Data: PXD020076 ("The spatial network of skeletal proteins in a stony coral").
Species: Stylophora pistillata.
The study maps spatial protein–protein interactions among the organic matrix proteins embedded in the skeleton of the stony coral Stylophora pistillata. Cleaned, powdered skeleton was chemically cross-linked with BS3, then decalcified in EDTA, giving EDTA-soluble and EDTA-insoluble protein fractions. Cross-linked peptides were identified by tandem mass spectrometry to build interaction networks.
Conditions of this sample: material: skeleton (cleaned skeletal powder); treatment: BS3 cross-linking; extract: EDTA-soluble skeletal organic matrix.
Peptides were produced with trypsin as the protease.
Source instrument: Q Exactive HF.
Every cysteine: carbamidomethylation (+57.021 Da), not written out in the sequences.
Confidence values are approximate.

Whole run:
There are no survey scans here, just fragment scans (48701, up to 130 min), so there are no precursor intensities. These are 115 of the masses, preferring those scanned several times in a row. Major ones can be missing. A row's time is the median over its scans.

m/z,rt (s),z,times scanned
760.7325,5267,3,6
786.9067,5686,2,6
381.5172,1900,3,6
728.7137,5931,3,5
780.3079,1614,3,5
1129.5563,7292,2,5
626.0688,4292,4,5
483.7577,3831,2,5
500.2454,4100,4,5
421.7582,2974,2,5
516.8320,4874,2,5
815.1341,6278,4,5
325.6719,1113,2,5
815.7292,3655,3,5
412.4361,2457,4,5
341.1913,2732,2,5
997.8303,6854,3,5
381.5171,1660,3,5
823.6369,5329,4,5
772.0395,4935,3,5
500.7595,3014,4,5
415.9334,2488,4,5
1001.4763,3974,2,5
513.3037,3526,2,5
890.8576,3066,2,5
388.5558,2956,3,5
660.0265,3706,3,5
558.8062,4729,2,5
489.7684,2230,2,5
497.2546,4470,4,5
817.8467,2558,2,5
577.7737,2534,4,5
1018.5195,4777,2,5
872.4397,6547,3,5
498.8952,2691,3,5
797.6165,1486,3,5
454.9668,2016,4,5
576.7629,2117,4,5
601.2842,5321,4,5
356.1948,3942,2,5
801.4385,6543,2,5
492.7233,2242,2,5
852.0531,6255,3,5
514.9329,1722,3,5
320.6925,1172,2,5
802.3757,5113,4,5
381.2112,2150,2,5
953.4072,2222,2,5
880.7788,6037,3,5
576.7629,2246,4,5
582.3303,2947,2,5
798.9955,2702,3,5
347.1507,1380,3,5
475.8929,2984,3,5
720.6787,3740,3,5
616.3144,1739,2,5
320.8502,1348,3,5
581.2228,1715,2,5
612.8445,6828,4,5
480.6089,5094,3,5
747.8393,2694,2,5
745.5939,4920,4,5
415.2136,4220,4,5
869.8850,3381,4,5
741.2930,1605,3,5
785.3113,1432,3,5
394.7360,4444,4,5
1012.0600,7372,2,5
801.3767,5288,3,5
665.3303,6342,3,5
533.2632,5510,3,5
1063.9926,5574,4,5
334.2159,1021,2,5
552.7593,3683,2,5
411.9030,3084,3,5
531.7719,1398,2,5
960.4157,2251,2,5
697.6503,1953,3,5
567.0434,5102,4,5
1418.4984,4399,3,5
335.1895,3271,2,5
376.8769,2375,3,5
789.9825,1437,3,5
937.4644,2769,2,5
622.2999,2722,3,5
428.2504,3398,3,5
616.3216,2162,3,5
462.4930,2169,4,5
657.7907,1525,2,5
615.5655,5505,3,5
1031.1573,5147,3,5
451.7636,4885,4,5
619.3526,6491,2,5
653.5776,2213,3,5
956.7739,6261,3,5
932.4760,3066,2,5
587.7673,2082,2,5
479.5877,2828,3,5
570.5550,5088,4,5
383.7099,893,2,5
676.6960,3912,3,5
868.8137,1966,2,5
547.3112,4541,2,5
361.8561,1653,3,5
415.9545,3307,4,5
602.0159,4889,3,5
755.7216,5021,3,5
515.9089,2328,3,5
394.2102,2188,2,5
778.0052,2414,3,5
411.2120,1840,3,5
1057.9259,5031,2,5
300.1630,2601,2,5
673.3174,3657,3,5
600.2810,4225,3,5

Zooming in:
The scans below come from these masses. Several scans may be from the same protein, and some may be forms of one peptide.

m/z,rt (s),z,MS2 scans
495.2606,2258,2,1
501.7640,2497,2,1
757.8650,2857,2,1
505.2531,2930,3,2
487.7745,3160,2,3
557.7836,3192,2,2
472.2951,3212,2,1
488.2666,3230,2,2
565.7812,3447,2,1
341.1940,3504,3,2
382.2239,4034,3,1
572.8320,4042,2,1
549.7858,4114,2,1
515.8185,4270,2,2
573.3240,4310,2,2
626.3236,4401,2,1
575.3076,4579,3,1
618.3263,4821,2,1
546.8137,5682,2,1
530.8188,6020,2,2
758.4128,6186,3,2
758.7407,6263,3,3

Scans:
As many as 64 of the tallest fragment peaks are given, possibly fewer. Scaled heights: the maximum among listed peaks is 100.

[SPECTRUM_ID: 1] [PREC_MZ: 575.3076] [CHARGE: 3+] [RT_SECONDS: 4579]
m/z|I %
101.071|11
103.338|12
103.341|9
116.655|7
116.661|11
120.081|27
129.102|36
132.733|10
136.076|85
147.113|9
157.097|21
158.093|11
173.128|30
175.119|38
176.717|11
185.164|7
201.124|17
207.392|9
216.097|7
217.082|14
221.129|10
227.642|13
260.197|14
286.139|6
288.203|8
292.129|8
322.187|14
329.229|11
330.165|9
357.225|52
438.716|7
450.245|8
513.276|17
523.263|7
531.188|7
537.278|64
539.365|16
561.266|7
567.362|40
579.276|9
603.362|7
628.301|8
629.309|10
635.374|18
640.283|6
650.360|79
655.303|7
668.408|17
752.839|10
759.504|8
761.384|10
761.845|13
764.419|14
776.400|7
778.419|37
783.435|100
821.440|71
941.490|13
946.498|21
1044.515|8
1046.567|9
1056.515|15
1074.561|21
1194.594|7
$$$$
Matches:
- RTVPITDYQLSQFR - secure, 99%
Interpreted peaks: 175.12 = y1+; 322.19 = y2+; 450.25 = y3+; 537.28 = y4+; 650.36 = y5+; 778.42 = y6+; 941.49 = y7+; 1056.52 = y8+; 579.28 = y9++; 357.23 = b3+; 227.64 = b4++; 567.36 = b5+; 668.41 = b6+; 783.44 = b7+; 946.50 = b8+; 1074.56 = b9+; 158.09 = y1-NH3+; 329.23 = a3+; 539.37 = a5+; 1046.57 = a9+; 173.13 = TV-CO internal; 201.12 = TV internal; 216.10 = SQ internal; 217.08 = TD internal; 292.13 = YQ internal; 330.17 = ITD internal; 101.07 = immonium Q; 120.08 = immonium F; 136.08 = immonium Y

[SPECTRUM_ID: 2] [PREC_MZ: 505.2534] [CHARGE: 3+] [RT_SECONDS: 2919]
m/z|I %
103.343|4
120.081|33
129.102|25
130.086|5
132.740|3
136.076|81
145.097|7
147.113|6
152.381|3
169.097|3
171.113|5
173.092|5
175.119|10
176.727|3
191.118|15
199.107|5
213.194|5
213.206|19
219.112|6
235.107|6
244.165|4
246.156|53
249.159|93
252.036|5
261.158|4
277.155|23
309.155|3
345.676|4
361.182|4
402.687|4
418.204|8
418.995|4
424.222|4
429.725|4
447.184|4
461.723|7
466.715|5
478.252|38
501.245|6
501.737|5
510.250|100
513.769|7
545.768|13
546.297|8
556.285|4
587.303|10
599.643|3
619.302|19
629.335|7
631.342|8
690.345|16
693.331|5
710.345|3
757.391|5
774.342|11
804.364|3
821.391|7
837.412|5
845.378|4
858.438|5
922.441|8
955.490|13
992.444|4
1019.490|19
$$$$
Matches:
- YIFAPTQM[Oxidation]KGN[Deamidated]AR - secure, 99%
Interpreted peaks: 175.12 = y1+; 246.16 = y2+; 361.18 = y3+; 418.20 = y4+; 546.30 = y5+; 693.33 = y6+; 821.39 = y7+; 922.44 = y8+; 461.72 = y8++; 1019.49 = y9+; 510.25 = y9++; 545.77 = y10++; 619.30 = y11++; 277.16 = b2+; 424.22 = b3+; 629.34 = y6-CH4SO+; 757.39 = y7-CH4SO+; 804.36 = y7-NH3+; 402.69 = y7-NH3++; 858.44 = y8-CH4SO+; 429.73 = y8-CH4SO++; 955.49 = y9-CH4SO+; 478.25 = y9-CH4SO++; 501.25 = y9-H2O++; 501.74 = y9-NH3++; 513.77 = y10-CH4SO++; 587.30 = y11-CH4SO++; 249.16 = a2+; 169.10 = AP internal; 171.11 = PT-CO internal; 191.12 = FA-CO internal; 199.11 = PT internal; 219.11 = FA internal; 261.16 = IF internal; 120.08 = immonium F; 136.08 = immonium Y

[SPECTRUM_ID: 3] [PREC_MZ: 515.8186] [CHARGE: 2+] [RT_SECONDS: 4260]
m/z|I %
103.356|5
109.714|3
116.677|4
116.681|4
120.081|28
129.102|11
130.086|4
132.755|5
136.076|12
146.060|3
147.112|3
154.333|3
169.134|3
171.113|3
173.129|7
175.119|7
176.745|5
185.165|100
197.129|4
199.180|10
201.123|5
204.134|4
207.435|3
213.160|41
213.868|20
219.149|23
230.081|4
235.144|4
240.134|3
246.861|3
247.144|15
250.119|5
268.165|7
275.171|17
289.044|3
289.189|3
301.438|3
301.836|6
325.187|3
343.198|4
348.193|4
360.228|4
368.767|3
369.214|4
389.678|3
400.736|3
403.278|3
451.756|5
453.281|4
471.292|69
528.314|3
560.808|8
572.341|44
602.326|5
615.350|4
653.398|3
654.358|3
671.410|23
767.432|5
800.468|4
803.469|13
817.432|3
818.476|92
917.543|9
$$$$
Matches:
- IVFVTPVAGK - secure, 99%
Interpreted peaks: 147.11 = y1+; 204.13 = y2+; 275.17 = y3+; 471.29 = y5+; 572.34 = y6+; 671.41 = y7+; 818.48 = y8+; 917.54 = y9+; 213.16 = b2+; 360.23 = b3+; 129.10 = y1-H2O+; 130.09 = y1-NH3+; 653.40 = y7-H2O+; 800.47 = y8-H2O+; 400.74 = y8-H2O++; 185.17 = a2+; 169.13 = PV-CO internal; 171.11 = VA internal; 173.13 = VT-CO internal; 197.13 = PV internal; 201.12 = VT internal; 219.15 = VF-CO internal; 247.14 = VF internal; 268.17 = PVA internal; 325.19 = PVAG internal; 348.19 = FVT internal; 369.21 = TPVA internal; 120.08 = immonium F

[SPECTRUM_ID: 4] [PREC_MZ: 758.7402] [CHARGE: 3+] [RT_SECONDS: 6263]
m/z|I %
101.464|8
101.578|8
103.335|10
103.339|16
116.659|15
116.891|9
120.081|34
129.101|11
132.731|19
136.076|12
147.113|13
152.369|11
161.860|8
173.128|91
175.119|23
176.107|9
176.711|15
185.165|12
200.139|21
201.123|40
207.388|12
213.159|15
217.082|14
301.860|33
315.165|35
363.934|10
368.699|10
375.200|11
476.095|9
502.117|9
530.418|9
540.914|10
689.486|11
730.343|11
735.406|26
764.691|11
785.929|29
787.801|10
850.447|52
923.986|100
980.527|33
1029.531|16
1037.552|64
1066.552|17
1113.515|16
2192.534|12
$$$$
Matches:
- SLNLFETGIRGEGIQELLQ[Deamidated]R - uncertain, 45%
- SLNLFETGIRGEGIQ[Deamidated]ELLQR - outside chance, 35%
Interpreted peaks for the first candidate: 175.12 = y1+; 735.41 = y13++; 785.93 = y14++; 850.45 = y15++; 923.99 = y16++; 980.53 = y17++; 1037.55 = y18++; 201.12 = b2+; 315.17 = b3+; 173.13 = a2+; 375.20 = NLF internal; 120.08 = immonium F

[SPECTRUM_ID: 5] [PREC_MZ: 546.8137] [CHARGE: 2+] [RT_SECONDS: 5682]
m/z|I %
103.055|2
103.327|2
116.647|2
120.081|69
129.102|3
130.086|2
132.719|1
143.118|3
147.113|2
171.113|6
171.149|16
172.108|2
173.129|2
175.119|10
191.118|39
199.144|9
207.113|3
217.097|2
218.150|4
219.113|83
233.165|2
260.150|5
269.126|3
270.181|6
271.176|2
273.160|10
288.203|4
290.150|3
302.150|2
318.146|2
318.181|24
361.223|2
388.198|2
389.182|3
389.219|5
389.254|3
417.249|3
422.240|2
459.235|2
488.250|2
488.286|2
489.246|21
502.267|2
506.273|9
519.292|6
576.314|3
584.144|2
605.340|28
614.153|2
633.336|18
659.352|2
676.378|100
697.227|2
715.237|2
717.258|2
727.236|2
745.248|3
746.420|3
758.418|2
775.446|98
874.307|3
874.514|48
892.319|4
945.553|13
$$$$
Matches:
- FAVVAVW[Dioxidation]LR - probable, 90%
Interpreted peaks: 175.12 = y1+; 288.20 = y2+; 506.27 = y3+; 605.34 = y4+; 676.38 = y5+; 775.45 = y6+; 874.51 = y7+; 945.55 = y8+; 219.11 = b2+; 318.18 = b3+; 417.25 = b4+; 488.29 = b5+; 271.18 = y2-NH3+; 489.25 = y3-NH3+; 659.35 = y5-NH3+; 758.42 = y6-NH3+; 191.12 = a2+; 389.25 = a4+; 143.12 = AV-CO internal; 171.11 = AV internal; 171.15 = VV-CO internal; 199.14 = VV internal; 270.18 = AVV internal; 290.15 = VW[Dioxidation]-CO internal; 318.15 = VW[Dioxidation] internal; 389.18 = AVW[Dioxidation] internal; 488.25 = VAVW[Dioxidation] internal; 502.27 = AVW[Dioxidation]L internal; 120.08 = immonium F

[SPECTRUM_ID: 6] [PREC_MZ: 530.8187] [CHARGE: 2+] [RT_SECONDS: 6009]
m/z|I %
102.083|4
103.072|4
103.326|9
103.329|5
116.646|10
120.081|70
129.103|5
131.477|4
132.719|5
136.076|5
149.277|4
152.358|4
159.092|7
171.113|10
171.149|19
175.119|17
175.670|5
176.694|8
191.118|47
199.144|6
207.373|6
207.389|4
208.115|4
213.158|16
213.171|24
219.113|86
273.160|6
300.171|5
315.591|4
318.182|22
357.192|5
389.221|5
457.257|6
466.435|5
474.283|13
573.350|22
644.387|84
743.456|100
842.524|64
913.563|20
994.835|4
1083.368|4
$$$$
Compared with scan 5, this peptide measures about 31.99 Da lighter. The peaks in common include scan 5's b2+, b3+ and y1+. Moved by the same mass: scan 5's y3+ to 474.28, y4+ to 573.35, y5+ to 644.39, y6+ to 743.46, y7+ to 842.52.
Matches:
- FAVVAVWLR - secure, 99%
Interpreted peaks: 175.12 = y1+; 474.28 = y3+; 573.35 = y4+; 644.39 = y5+; 743.46 = y6+; 842.52 = y7+; 913.56 = y8+; 219.11 = b2+; 318.18 = b3+; 457.26 = y3-NH3+; 300.17 = b3-H2O+; 191.12 = a2+; 171.11 = AV internal; 171.15 = VV-CO internal; 199.14 = VV internal; 357.19 = AVW internal; 120.08 = immonium F; 159.09 = immonium W

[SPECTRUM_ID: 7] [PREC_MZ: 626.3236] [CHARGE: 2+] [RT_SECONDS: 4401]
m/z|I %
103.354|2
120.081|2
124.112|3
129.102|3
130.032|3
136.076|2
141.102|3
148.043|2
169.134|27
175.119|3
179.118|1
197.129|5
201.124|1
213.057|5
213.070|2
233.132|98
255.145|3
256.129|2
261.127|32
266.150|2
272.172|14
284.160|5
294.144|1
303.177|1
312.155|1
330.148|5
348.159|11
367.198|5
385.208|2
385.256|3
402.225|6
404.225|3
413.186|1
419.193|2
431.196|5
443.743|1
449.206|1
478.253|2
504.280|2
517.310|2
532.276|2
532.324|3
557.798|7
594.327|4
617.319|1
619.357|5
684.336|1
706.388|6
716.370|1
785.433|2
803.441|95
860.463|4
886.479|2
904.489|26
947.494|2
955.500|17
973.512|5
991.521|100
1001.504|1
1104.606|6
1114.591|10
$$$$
Matches:
- M[Oxidation]ISTPSSFIPR - secure, 99%
Interpreted peaks: 175.12 = y1+; 272.17 = y2+; 385.26 = y3+; 532.32 = y4+; 619.36 = y5+; 706.39 = y6+; 803.44 = y7+; 402.23 = y7++; 904.49 = y8+; 991.52 = y9+; 1104.61 = y10+; 261.13 = b2+; 348.16 = b3+; 449.21 = b4+; 255.15 = y2-NH3+; 785.43 = y7-H2O+; 886.48 = y8-H2O+; 443.74 = y8-H2O++; 973.51 = y9-H2O+; 197.13 = b2-CH4SO+; 284.16 = b3-CH4SO+; 330.15 = b3-H2O+; 385.21 = b4-CH4SO+; 431.20 = b4-H2O+; 233.13 = a2+; 594.33 = parent-CH4SO++; 617.32 = parent-H2O++; 201.12 = IS internal; 419.19 = PSSF internal; 532.28 = PSSFI internal; 120.08 = immonium F

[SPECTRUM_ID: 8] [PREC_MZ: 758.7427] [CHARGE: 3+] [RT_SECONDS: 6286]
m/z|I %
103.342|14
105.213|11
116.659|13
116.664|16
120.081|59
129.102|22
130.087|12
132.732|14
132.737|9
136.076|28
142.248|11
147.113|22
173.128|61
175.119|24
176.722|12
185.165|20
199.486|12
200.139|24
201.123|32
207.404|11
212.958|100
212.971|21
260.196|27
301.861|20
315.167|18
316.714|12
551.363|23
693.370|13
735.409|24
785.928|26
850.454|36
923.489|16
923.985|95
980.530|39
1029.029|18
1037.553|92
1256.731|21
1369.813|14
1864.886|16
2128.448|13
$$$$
Matches:
- SLNLFETGIRGEGIQELLQ[Deamidated]R - uncertain, 45%
- SLNLFETGIRGEGIQ[Deamidated]ELLQR - outside chance, 35%
Interpreted peaks for the first candidate: 175.12 = y1+; 735.41 = y13++; 785.93 = y14++; 850.45 = y15++; 923.99 = y16++; 980.53 = y17++; 1037.55 = y18++; 201.12 = b2+; 315.17 = b3+; 1029.03 = y18-NH3++; 173.13 = a2+; 120.08 = immonium F

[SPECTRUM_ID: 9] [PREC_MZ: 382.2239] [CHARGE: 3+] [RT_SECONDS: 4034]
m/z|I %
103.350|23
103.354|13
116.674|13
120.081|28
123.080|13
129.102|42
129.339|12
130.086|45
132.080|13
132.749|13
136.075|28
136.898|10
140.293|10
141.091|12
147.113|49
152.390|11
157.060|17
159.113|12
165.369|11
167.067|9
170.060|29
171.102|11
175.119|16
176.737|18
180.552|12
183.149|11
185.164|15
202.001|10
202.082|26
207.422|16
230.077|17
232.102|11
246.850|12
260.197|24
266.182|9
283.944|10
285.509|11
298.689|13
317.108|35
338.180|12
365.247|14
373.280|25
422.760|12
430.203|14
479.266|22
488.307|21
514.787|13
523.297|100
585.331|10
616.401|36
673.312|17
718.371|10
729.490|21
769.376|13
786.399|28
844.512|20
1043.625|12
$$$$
Matches:
- VSNDLKDLLK - secure, 99%
Interpreted peaks: 147.11 = y1+; 260.20 = y2+; 373.28 = y3+; 488.31 = y4+; 616.40 = y5+; 729.49 = y6+; 365.25 = y6++; 844.51 = y7+; 422.76 = y7++; 523.30 = y9++; 129.10 = y1-H2O+; 130.09 = y1-NH3+; 514.79 = y9-NH3++; 159.11 = a2+; 317.11 = SND internal

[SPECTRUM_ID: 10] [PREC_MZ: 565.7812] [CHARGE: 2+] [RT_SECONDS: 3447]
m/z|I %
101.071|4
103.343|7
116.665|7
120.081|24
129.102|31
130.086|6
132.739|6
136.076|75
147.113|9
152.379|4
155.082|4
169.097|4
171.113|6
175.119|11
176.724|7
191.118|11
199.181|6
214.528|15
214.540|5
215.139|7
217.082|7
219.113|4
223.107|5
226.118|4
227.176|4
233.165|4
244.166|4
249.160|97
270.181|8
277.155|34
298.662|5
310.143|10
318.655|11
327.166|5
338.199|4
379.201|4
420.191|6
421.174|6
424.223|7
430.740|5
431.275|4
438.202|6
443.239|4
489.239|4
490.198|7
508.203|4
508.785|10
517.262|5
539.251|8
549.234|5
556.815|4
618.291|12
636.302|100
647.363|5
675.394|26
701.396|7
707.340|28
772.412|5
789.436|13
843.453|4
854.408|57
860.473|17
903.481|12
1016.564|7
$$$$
Compared with scan 2, the neutral mass is about 383.19 Da lighter. Recurring here: scan 2's b2+ and b3+. Moved by the same mass, divided by the ion's charge: scan 2's y6+ to 310.14 (y2+ here), y7+ to 438.20 (y3+ here), y8+ to 539.25 (y4+ here), y9+ to 636.30 (y5+ here), y9++ to 318.66 (y5++ here).
Matches:
- YIFAPTQM[Dioxidation]K - probable, 90%
Interpreted peaks: 147.11 = y1+; 310.14 = y2+; 438.20 = y3+; 539.25 = y4+; 636.30 = y5+; 318.66 = y5++; 707.34 = y6+; 854.41 = y7+; 277.16 = b2+; 424.22 = b3+; 129.10 = y1-H2O+; 130.09 = y1-NH3+; 420.19 = y3-H2O+; 421.17 = y3-NH3+; 618.29 = y5-H2O+; 249.16 = a2+; 169.10 = AP internal; 191.12 = FA-CO internal; 219.11 = FA internal; 327.17 = PTQ internal; 490.20 = PTQM[Dioxidation] internal; 101.07 = immonium Q; 120.08 = immonium F; 136.08 = immonium Y

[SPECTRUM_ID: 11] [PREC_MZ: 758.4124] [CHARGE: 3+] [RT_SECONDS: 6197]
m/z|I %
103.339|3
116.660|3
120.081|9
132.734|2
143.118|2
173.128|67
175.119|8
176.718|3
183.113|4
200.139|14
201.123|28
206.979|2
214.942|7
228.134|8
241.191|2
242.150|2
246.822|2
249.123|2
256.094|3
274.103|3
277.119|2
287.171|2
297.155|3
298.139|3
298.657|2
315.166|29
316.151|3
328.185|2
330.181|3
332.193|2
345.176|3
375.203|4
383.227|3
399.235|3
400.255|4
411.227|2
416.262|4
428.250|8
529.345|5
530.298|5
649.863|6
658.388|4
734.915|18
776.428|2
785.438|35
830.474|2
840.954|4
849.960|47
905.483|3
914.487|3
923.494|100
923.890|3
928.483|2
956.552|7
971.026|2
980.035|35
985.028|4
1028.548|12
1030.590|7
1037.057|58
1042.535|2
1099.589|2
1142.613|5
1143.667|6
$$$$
Matches:
- SLNLFETGIRGEGIQELLQR - secure, 99%
Interpreted peaks: 175.12 = y1+; 416.26 = y3+; 529.35 = y4+; 658.39 = y5+; 956.55 = y8+; 1142.61 = y10+; 649.86 = y11++; 734.92 = y13++; 785.44 = y14++; 849.96 = y15++; 923.49 = y16++; 980.04 = y17++; 1037.06 = y18++; 201.12 = b2+; 315.17 = b3+; 428.25 = b4+; 399.24 = y3-NH3+; 776.43 = y14-H2O++; 840.95 = y15-H2O++; 914.49 = y16-H2O++; 971.03 = y17-H2O++; 1028.55 = y18-NH3++; 183.11 = b2-H2O+; 297.16 = b3-H2O+; 298.14 = b3-NH3+; 411.23 = b4-NH3+; 173.13 = a2+; 287.17 = a3+; 400.26 = a4+; 200.14 = LN-CO internal; 228.13 = LN internal; 242.15 = IQ internal; 249.12 = FE-CO internal; 277.12 = FE internal; 375.20 = NLF internal; 120.08 = immonium F

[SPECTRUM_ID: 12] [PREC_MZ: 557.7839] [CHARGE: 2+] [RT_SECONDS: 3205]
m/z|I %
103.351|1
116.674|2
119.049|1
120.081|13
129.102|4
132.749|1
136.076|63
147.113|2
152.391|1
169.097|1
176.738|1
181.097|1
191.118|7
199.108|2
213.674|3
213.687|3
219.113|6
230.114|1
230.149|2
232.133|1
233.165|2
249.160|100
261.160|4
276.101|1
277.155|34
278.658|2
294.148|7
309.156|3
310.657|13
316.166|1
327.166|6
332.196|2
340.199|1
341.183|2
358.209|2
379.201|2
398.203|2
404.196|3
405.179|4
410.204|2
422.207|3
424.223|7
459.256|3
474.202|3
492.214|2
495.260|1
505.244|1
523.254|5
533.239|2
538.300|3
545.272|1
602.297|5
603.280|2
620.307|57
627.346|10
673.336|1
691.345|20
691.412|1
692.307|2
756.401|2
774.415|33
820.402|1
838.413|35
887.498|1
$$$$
Compared with scan 10, this peptide measures about 15.99 Da lighter. Shared peaks include that scan's b2+, b3+ and y1+. Shifted by that mass, divided by the ion's charge: that scan's y2+ to 294.15, y3+ to 422.21, y4+ to 523.25, y5+ to 620.31, y5++ to 310.66.
Matches:
- YIFAPTQM[Oxidation]K - secure, 99%
Interpreted peaks: 147.11 = y1+; 294.15 = y2+; 422.21 = y3+; 523.25 = y4+; 620.31 = y5+; 310.66 = y5++; 691.35 = y6+; 838.41 = y7+; 277.16 = b2+; 424.22 = b3+; 495.26 = b4+; 129.10 = y1-H2O+; 230.15 = y2-CH4SO+; 358.21 = y3-CH4SO+; 404.20 = y3-H2O+; 405.18 = y3-NH3+; 459.26 = y4-CH4SO+; 505.24 = y4-H2O+; 602.30 = y5-H2O+; 603.28 = y5-NH3+; 278.66 = y5-CH4SO++; 627.35 = y6-CH4SO+; 673.34 = y6-H2O+; 774.42 = y7-CH4SO+; 820.40 = y7-H2O+; 887.50 = y8-CH4SO+; 249.16 = a2+; 169.10 = AP internal; 181.10 = PT-H2O internal; 191.12 = FA-CO internal; 199.11 = PT internal; 219.11 = FA internal; 230.11 = TQ internal; 233.17 = IF-CO internal; 261.16 = IF internal; 276.10 = QM[Oxidation] internal; 309.16 = PTQ-H2O internal; 316.17 = FAP internal; 327.17 = PTQ internal; 332.20 = IFA internal; 398.20 = APTQ internal; 474.20 = PTQM[Oxidation] internal; 120.08 = immonium F; 136.08 = immonium Y

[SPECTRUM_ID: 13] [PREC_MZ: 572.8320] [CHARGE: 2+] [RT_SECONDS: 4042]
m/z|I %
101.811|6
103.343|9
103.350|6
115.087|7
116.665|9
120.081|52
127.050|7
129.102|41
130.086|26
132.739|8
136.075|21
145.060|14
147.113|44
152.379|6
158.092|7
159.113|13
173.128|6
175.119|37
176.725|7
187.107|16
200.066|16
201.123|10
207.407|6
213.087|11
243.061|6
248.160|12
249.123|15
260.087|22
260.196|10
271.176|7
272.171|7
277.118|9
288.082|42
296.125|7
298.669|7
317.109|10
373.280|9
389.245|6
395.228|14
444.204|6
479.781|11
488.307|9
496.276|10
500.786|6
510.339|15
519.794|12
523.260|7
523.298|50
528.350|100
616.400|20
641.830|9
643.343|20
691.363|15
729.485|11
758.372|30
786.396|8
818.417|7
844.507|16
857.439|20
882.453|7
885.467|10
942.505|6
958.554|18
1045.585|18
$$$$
The same neutral mass as scan 9, in a different charge state and at about the same time. The peaks in common include that scan's y1+, y2+, y3+, y4+, y5+, y6+, y7+ and y9++.
Matches:
- VSNDLKDLLK - secure, 99%
Interpreted peaks: 147.11 = y1+; 260.20 = y2+; 373.28 = y3+; 488.31 = y4+; 616.40 = y5+; 729.49 = y6+; 844.51 = y7+; 958.55 = y8+; 479.78 = y8++; 1045.59 = y9+; 523.30 = y9++; 187.11 = b2+; 885.47 = b8+; 129.10 = y1-H2O+; 130.09 = y1-NH3+; 159.11 = a2+; 317.11 = SND internal

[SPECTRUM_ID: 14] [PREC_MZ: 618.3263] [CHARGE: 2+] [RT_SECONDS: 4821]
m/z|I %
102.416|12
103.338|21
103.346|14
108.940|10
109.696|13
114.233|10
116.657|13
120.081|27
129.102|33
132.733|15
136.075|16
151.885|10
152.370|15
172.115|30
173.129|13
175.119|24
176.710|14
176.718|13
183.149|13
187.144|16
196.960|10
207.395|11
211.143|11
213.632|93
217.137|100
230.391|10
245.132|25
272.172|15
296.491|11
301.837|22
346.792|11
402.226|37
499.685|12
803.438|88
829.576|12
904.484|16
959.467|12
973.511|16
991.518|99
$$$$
Compared with scan 7, the neutral mass is about 15.99 Da lighter. Recurring here: that scan's y1+, y2+, y7+, y7++, y8+ and y9+. Moved by the same mass: scan 7's b2+ to 245.13.
Matches:
- MISTPSSFIPR - secure, 99%
Interpreted peaks: 175.12 = y1+; 272.17 = y2+; 803.44 = y7+; 402.23 = y7++; 904.48 = y8+; 991.52 = y9+; 245.13 = b2+; 973.51 = y9-H2O+; 217.14 = a2+; 183.15 = IP-CO internal; 211.14 = IP internal; 120.08 = immonium F

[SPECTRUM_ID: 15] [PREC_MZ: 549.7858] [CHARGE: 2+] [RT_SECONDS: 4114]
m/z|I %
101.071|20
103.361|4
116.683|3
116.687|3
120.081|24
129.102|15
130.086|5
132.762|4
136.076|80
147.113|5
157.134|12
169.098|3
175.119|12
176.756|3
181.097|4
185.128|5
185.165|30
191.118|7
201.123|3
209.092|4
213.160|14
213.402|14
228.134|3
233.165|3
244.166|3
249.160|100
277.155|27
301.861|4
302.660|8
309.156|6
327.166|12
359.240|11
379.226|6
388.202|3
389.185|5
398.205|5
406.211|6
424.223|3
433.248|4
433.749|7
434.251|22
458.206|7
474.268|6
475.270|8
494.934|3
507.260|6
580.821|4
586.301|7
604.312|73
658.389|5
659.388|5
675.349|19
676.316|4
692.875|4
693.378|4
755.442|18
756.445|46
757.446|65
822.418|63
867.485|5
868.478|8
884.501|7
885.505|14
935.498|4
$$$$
Against scan 12, the neutral mass is about 16.00 Da lighter. Shared peaks include scan 12's b2+, b3+ and y1+. Moved by the same mass, divided by the ion's charge: scan 12's y3+ to 406.21, y4+ to 507.26, y5+ to 604.31, y5++ to 302.66, y6+ to 675.35.
Matches:
- YIFAPTQMK - secure, 99%
Interpreted peaks: 147.11 = y1+; 406.21 = y3+; 507.26 = y4+; 604.31 = y5+; 302.66 = y5++; 675.35 = y6+; 822.42 = y7+; 935.50 = y8+; 277.16 = b2+; 424.22 = b3+; 129.10 = y1-H2O+; 130.09 = y1-NH3+; 388.20 = y3-H2O+; 389.19 = y3-NH3+; 586.30 = y5-H2O+; 249.16 = a2+; 169.10 = AP internal; 309.16 = PTQ-H2O internal; 327.17 = PTQ internal; 398.21 = APTQ internal; 458.21 = PTQM internal; 101.07 = immonium Q; 120.08 = immonium F; 136.08 = immonium Y

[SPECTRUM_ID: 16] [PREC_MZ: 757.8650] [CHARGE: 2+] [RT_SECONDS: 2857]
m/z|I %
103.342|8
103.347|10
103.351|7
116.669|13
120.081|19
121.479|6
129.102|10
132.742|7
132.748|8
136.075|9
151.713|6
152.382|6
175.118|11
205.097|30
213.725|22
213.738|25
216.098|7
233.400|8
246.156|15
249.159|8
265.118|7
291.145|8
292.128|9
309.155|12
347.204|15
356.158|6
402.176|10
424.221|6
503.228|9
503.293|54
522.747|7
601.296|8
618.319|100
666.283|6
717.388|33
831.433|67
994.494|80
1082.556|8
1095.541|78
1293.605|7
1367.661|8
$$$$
Matches:
- FGSQTYNVN[Deamidated]GVTAR - secure, 99%
Interpreted peaks: 175.12 = y1+; 246.16 = y2+; 347.20 = y3+; 503.29 = y5+; 618.32 = y6+; 717.39 = y7+; 831.43 = y8+; 994.49 = y9+; 1095.54 = y10+; 1367.66 = y13+; 205.10 = b2+; 292.13 = b3+; 601.30 = y6-NH3+; 1293.61 = y12-NH3+; 402.18 = b4-H2O+; 503.23 = b5-H2O+; 666.28 = b6-H2O+; 216.10 = SQ internal; 265.12 = TY internal; 120.08 = immonium F; 136.08 = immonium Y

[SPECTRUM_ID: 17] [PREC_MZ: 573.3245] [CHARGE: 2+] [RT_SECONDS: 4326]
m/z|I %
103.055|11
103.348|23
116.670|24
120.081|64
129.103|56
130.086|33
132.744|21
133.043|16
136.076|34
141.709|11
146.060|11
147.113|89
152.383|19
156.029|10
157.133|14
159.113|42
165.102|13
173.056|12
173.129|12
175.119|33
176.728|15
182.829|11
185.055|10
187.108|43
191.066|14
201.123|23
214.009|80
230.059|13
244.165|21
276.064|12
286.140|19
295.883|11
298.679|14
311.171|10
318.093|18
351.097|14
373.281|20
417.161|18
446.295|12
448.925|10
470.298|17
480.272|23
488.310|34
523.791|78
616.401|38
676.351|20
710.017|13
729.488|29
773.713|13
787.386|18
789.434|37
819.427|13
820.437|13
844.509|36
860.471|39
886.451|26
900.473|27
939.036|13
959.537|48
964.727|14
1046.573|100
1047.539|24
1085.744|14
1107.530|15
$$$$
Compared with scan 9, the neutral mass is about 0.98 Da heavier. Shared peaks include that scan's y1+, y3+, y4+, y5+, y6+ and y7+. Shifted by that mass, divided by the ion's charge: scan 9's y9++ to 523.79.
Matches:
- VSN[Deamidated]DLKDLLK - secure, 99%
Interpreted peaks: 147.11 = y1+; 373.28 = y3+; 488.31 = y4+; 616.40 = y5+; 729.49 = y6+; 844.51 = y7+; 959.54 = y8+; 480.27 = y8++; 1046.57 = y9+; 523.79 = y9++; 187.11 = b2+; 417.16 = b4+; 886.45 = b8+; 129.10 = y1-H2O+; 130.09 = y1-NH3+; 470.30 = y4-H2O+; 159.11 = a2+; 318.09 = SN[Deamidated]D internal

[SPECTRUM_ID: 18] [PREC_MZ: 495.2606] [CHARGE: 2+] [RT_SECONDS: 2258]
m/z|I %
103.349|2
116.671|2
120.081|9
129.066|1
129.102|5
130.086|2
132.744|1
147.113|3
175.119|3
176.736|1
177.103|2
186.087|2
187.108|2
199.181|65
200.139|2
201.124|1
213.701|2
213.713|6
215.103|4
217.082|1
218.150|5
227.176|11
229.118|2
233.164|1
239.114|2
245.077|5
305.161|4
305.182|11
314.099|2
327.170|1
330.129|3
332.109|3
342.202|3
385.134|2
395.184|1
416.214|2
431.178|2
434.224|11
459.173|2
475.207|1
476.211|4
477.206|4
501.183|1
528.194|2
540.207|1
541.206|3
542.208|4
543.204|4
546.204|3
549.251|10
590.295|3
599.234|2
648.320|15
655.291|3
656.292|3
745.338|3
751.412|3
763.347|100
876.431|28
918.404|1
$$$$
Matches:
- IIDVDESAK - secure, 99%
Interpreted peaks: 147.11 = y1+; 218.15 = y2+; 305.18 = y3+; 434.22 = y4+; 549.25 = y5+; 648.32 = y6+; 763.35 = y7+; 876.43 = y8+; 227.18 = b2+; 342.20 = b3+; 129.10 = y1-H2O+; 130.09 = y1-NH3+; 200.14 = y2-H2O+; 201.12 = y2-NH3+; 416.21 = y4-H2O+; 745.34 = y7-H2O+; 199.18 = a2+; 187.11 = DV-CO internal; 215.10 = DV internal; 217.08 = ES internal; 229.12 = ID internal; 245.08 = DE internal; 314.10 = DES-H2O internal; 330.13 = DVD internal; 332.11 = DES internal; 431.18 = VDES internal; 459.17 = DVDE internal

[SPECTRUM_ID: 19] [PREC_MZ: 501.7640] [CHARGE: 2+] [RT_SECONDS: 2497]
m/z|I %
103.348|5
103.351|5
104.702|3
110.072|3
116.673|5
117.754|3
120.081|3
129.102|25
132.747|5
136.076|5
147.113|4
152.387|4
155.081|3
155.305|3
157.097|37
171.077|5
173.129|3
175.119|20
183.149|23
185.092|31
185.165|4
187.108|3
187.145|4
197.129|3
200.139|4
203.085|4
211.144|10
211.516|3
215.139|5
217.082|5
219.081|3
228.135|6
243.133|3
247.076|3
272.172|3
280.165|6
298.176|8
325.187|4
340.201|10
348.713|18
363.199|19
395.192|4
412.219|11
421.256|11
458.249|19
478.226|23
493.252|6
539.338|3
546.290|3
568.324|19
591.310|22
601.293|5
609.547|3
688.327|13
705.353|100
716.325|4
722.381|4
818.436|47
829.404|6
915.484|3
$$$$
Matches:
- SPINIDTSR - secure, 99%
Interpreted peaks: 175.12 = y1+; 363.20 = y3+; 478.23 = y4+; 591.31 = y5+; 705.35 = y6+; 818.44 = y7+; 915.48 = y8+; 458.25 = y8++; 185.09 = b2+; 298.18 = b3+; 412.22 = b4+; 688.33 = y6-NH3+; 280.17 = b3-H2O+; 395.19 = b4-NH3+; 157.10 = a2+; 493.25 = parent-NH3++; 183.15 = PI-CO internal; 200.14 = IN-CO internal; 211.14 = PI internal; 217.08 = DT internal; 228.14 = IN internal; 325.19 = PIN internal

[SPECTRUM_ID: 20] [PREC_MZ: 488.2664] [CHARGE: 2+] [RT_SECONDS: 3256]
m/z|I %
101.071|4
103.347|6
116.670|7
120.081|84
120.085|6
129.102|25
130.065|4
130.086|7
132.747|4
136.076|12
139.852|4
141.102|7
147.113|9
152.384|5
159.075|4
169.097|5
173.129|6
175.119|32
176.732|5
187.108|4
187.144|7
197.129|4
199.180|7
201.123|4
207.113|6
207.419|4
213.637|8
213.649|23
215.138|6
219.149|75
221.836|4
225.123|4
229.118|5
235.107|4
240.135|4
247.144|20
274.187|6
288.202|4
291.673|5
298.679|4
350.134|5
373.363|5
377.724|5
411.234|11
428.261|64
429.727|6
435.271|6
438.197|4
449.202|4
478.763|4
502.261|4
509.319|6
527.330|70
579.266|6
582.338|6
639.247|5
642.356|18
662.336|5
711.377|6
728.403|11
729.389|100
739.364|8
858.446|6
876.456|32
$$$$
Matches:
- VFSN[Deamidated]VPGVR - secure, 99%
Interpreted peaks: 175.12 = y1+; 274.19 = y2+; 428.26 = y4+; 527.33 = y5+; 642.36 = y6+; 729.39 = y7+; 876.46 = y8+; 247.14 = b2+; 449.20 = b4+; 411.23 = y4-NH3+; 711.38 = y7-H2O+; 858.45 = y8-H2O+; 429.73 = y8-H2O++; 219.15 = a2+; 197.13 = VP internal; 207.11 = FS-CO internal; 235.11 = FS internal; 350.13 = FSN[Deamidated] internal; 120.08 = immonium F

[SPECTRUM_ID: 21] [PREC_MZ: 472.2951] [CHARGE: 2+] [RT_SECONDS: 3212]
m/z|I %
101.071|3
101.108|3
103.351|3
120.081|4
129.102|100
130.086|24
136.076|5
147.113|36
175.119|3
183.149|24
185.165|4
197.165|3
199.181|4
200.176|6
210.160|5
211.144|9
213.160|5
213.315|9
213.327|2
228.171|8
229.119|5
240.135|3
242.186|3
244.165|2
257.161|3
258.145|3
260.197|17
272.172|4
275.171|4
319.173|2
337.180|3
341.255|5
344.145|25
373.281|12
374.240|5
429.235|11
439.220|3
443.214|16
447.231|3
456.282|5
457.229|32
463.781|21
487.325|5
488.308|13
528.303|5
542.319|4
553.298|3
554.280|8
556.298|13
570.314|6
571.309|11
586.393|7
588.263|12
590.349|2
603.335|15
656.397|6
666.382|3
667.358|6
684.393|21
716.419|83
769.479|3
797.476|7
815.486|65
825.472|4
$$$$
Matches:
- KVIN[Deamidated]DLIK - probable, 90%
- KVIN[Deamidated]DLLK - outside chance, 5%
Interpreted peaks for the first candidate: 147.11 = y1+; 260.20 = y2+; 373.28 = y3+; 488.31 = y4+; 603.34 = y5+; 716.42 = y6+; 815.49 = y7+; 228.17 = b2+; 341.26 = b3+; 456.28 = b4+; 571.31 = b5+; 684.39 = b6+; 797.48 = b7+; 129.10 = y1-H2O+; 130.09 = y1-NH3+; 242.19 = y2-H2O+; 210.16 = b2-H2O+; 211.14 = b2-NH3+; 553.30 = b5-H2O+; 554.28 = b5-NH3+; 666.38 = b6-H2O+; 101.11 = a1+; 200.18 = a2+; 656.40 = a6+; 769.48 = a7+; 463.78 = parent-NH3++; 185.17 = VI-CO internal; 213.16 = VI internal; 229.12 = IN[Deamidated] internal; 344.15 = IN[Deamidated]D internal; 443.21 = VIN[Deamidated]D internal; 457.23 = IN[Deamidated]DL internal

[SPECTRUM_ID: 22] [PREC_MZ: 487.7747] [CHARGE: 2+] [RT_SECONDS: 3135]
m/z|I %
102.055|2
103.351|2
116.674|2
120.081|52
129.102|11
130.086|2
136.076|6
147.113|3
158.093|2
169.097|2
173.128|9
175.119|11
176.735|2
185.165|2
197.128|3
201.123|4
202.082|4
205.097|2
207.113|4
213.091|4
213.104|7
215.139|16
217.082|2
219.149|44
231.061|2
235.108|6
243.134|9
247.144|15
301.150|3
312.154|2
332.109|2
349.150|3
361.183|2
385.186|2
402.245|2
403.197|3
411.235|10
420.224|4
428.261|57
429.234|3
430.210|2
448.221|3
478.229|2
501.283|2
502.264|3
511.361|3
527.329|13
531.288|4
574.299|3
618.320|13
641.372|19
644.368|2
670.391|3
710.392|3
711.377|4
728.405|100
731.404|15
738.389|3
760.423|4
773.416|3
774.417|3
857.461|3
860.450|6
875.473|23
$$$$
Compared with scan 20, the neutral mass is about 0.98 Da lighter. Recurring here: scan 20's b2+, y1+, y4+ and y5+. Shifted by that mass: scan 20's b4+ to 448.22, y6+ to 641.37, y7+ to 728.41, y8+ to 875.47.
Matches:
- VFSNVPGVR - secure, 99%
Interpreted peaks: 175.12 = y1+; 428.26 = y4+; 527.33 = y5+; 641.37 = y6+; 728.41 = y7+; 875.47 = y8+; 247.14 = b2+; 448.22 = b4+; 158.09 = y1-NH3+; 411.24 = y4-NH3+; 710.39 = y7-H2O+; 711.38 = y7-NH3+; 857.46 = y8-H2O+; 429.23 = y8-H2O++; 430.21 = b4-H2O+; 219.15 = a2+; 420.22 = a4+; 197.13 = VP internal; 202.08 = SN internal; 207.11 = FS-CO internal; 235.11 = FS internal; 301.15 = SNV internal; 349.15 = FSN internal; 120.08 = immonium F

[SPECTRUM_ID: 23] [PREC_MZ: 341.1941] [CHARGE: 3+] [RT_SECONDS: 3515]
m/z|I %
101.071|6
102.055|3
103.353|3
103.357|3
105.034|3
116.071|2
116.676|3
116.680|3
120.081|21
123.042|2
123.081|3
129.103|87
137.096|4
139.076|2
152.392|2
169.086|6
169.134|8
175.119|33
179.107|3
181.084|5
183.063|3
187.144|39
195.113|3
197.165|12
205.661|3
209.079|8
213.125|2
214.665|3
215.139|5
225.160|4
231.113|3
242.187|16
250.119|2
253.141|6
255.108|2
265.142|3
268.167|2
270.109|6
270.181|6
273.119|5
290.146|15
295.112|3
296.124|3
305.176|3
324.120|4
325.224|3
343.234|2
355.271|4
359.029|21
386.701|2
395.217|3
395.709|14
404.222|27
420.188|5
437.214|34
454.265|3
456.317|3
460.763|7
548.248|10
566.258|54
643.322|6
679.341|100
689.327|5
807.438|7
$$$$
Matches:
- TLKIEFDR - secure, 99%
Interpreted peaks: 175.12 = y1+; 290.15 = y2+; 437.21 = y3+; 566.26 = y4+; 679.34 = y5+; 807.44 = y6+; 404.22 = y6++; 460.76 = y7++; 215.14 = b2+; 343.23 = b3+; 456.32 = b4+; 273.12 = y2-NH3+; 420.19 = y3-NH3+; 548.25 = y4-H2O+; 395.22 = y6-H2O++; 395.71 = y6-NH3++; 325.22 = b3-H2O+; 187.14 = a2+; 242.19 = LK internal; 355.27 = LKI internal; 102.06 = immonium E; 120.08 = immonium F

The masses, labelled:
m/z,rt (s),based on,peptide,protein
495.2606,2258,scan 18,IIDVDESAK,CA16
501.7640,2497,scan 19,SPINIDTSR,CA16
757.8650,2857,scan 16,FGSQTYNVN[Deamidated]GVTAR,Vitellogenin (A0A2B4SSW5)
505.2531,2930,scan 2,YIFAPTQM[Oxidation]KGN[Deamidated]AR,Vitellogenin (A0A2B4SSW5)
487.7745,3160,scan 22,VFSNVPGVR,Vitellogenin (A0A2B4SSW5)
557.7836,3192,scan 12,YIFAPTQM[Oxidation]K,Vitellogenin (A0A2B4SSW5)
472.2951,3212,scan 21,KVIN[Deamidated]DLIK,Vitellogenin (A0A2B4SSW5)
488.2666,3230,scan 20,VFSN[Deamidated]VPGVR,Vitellogenin (A0A2B4SSW5)
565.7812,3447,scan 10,YIFAPTQM[Dioxidation]K,Vitellogenin (A0A2B4SSW5)
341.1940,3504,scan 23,TLKIEFDR,CA16
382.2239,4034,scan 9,VSNDLKDLLK,a variant or close relative of Vitellogenin (A0A2B4SSW5)
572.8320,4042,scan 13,VSNDLKDLLK,a variant or close relative of Vitellogenin (A0A2B4SSW5)
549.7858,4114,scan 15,YIFAPTQMK,Vitellogenin (A0A2B4SSW5)
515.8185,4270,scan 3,IVFVTPVAGK,a variant or close relative of Vitellogenin (A0A2B4SSW5)
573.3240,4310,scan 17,VSN[Deamidated]DLKDLLK,a variant or close relative of Vitellogenin (A0A2B4SSW5)
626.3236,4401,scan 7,M[Oxidation]ISTPSSFIPR,Vitellogenin (A0A2B4SSW5)
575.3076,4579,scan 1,RTVPITDYQLSQFR,CA16
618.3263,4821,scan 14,MISTPSSFIPR,Vitellogenin (A0A2B4SSW5)
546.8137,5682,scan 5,FAVVAVW[Dioxidation]LR,CA16
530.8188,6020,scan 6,FAVVAVWLR,CA16
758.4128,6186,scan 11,SLNLFETGIRGEGIQELLQR,Vitellogenin (A0A2B4SSW5)
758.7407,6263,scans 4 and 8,SLNLFETGIRGEGIQELLQ[Deamidated]R (site uncertain),Vitellogenin (A0A2B4SSW5)

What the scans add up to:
- Scans 1, 5, 6, 18, 19 and 23: 5 peptides of Alpha carbonic anhydrase 16 (CA16, A0A1B0Y5I0). These scans cover residues 56-64, 72-79, 158-166, 185-193 and 244-257 of its 290 residues.
- Scans 2, 3, 4, 7, 8, 9, 10, 11, 12, 13, 14, 15, 16, 17, 20, 21 and 22: 9 peptides of Vitellogenin (AWC38_SpisGene2954, A0A2B4SSW5) or of its close relatives.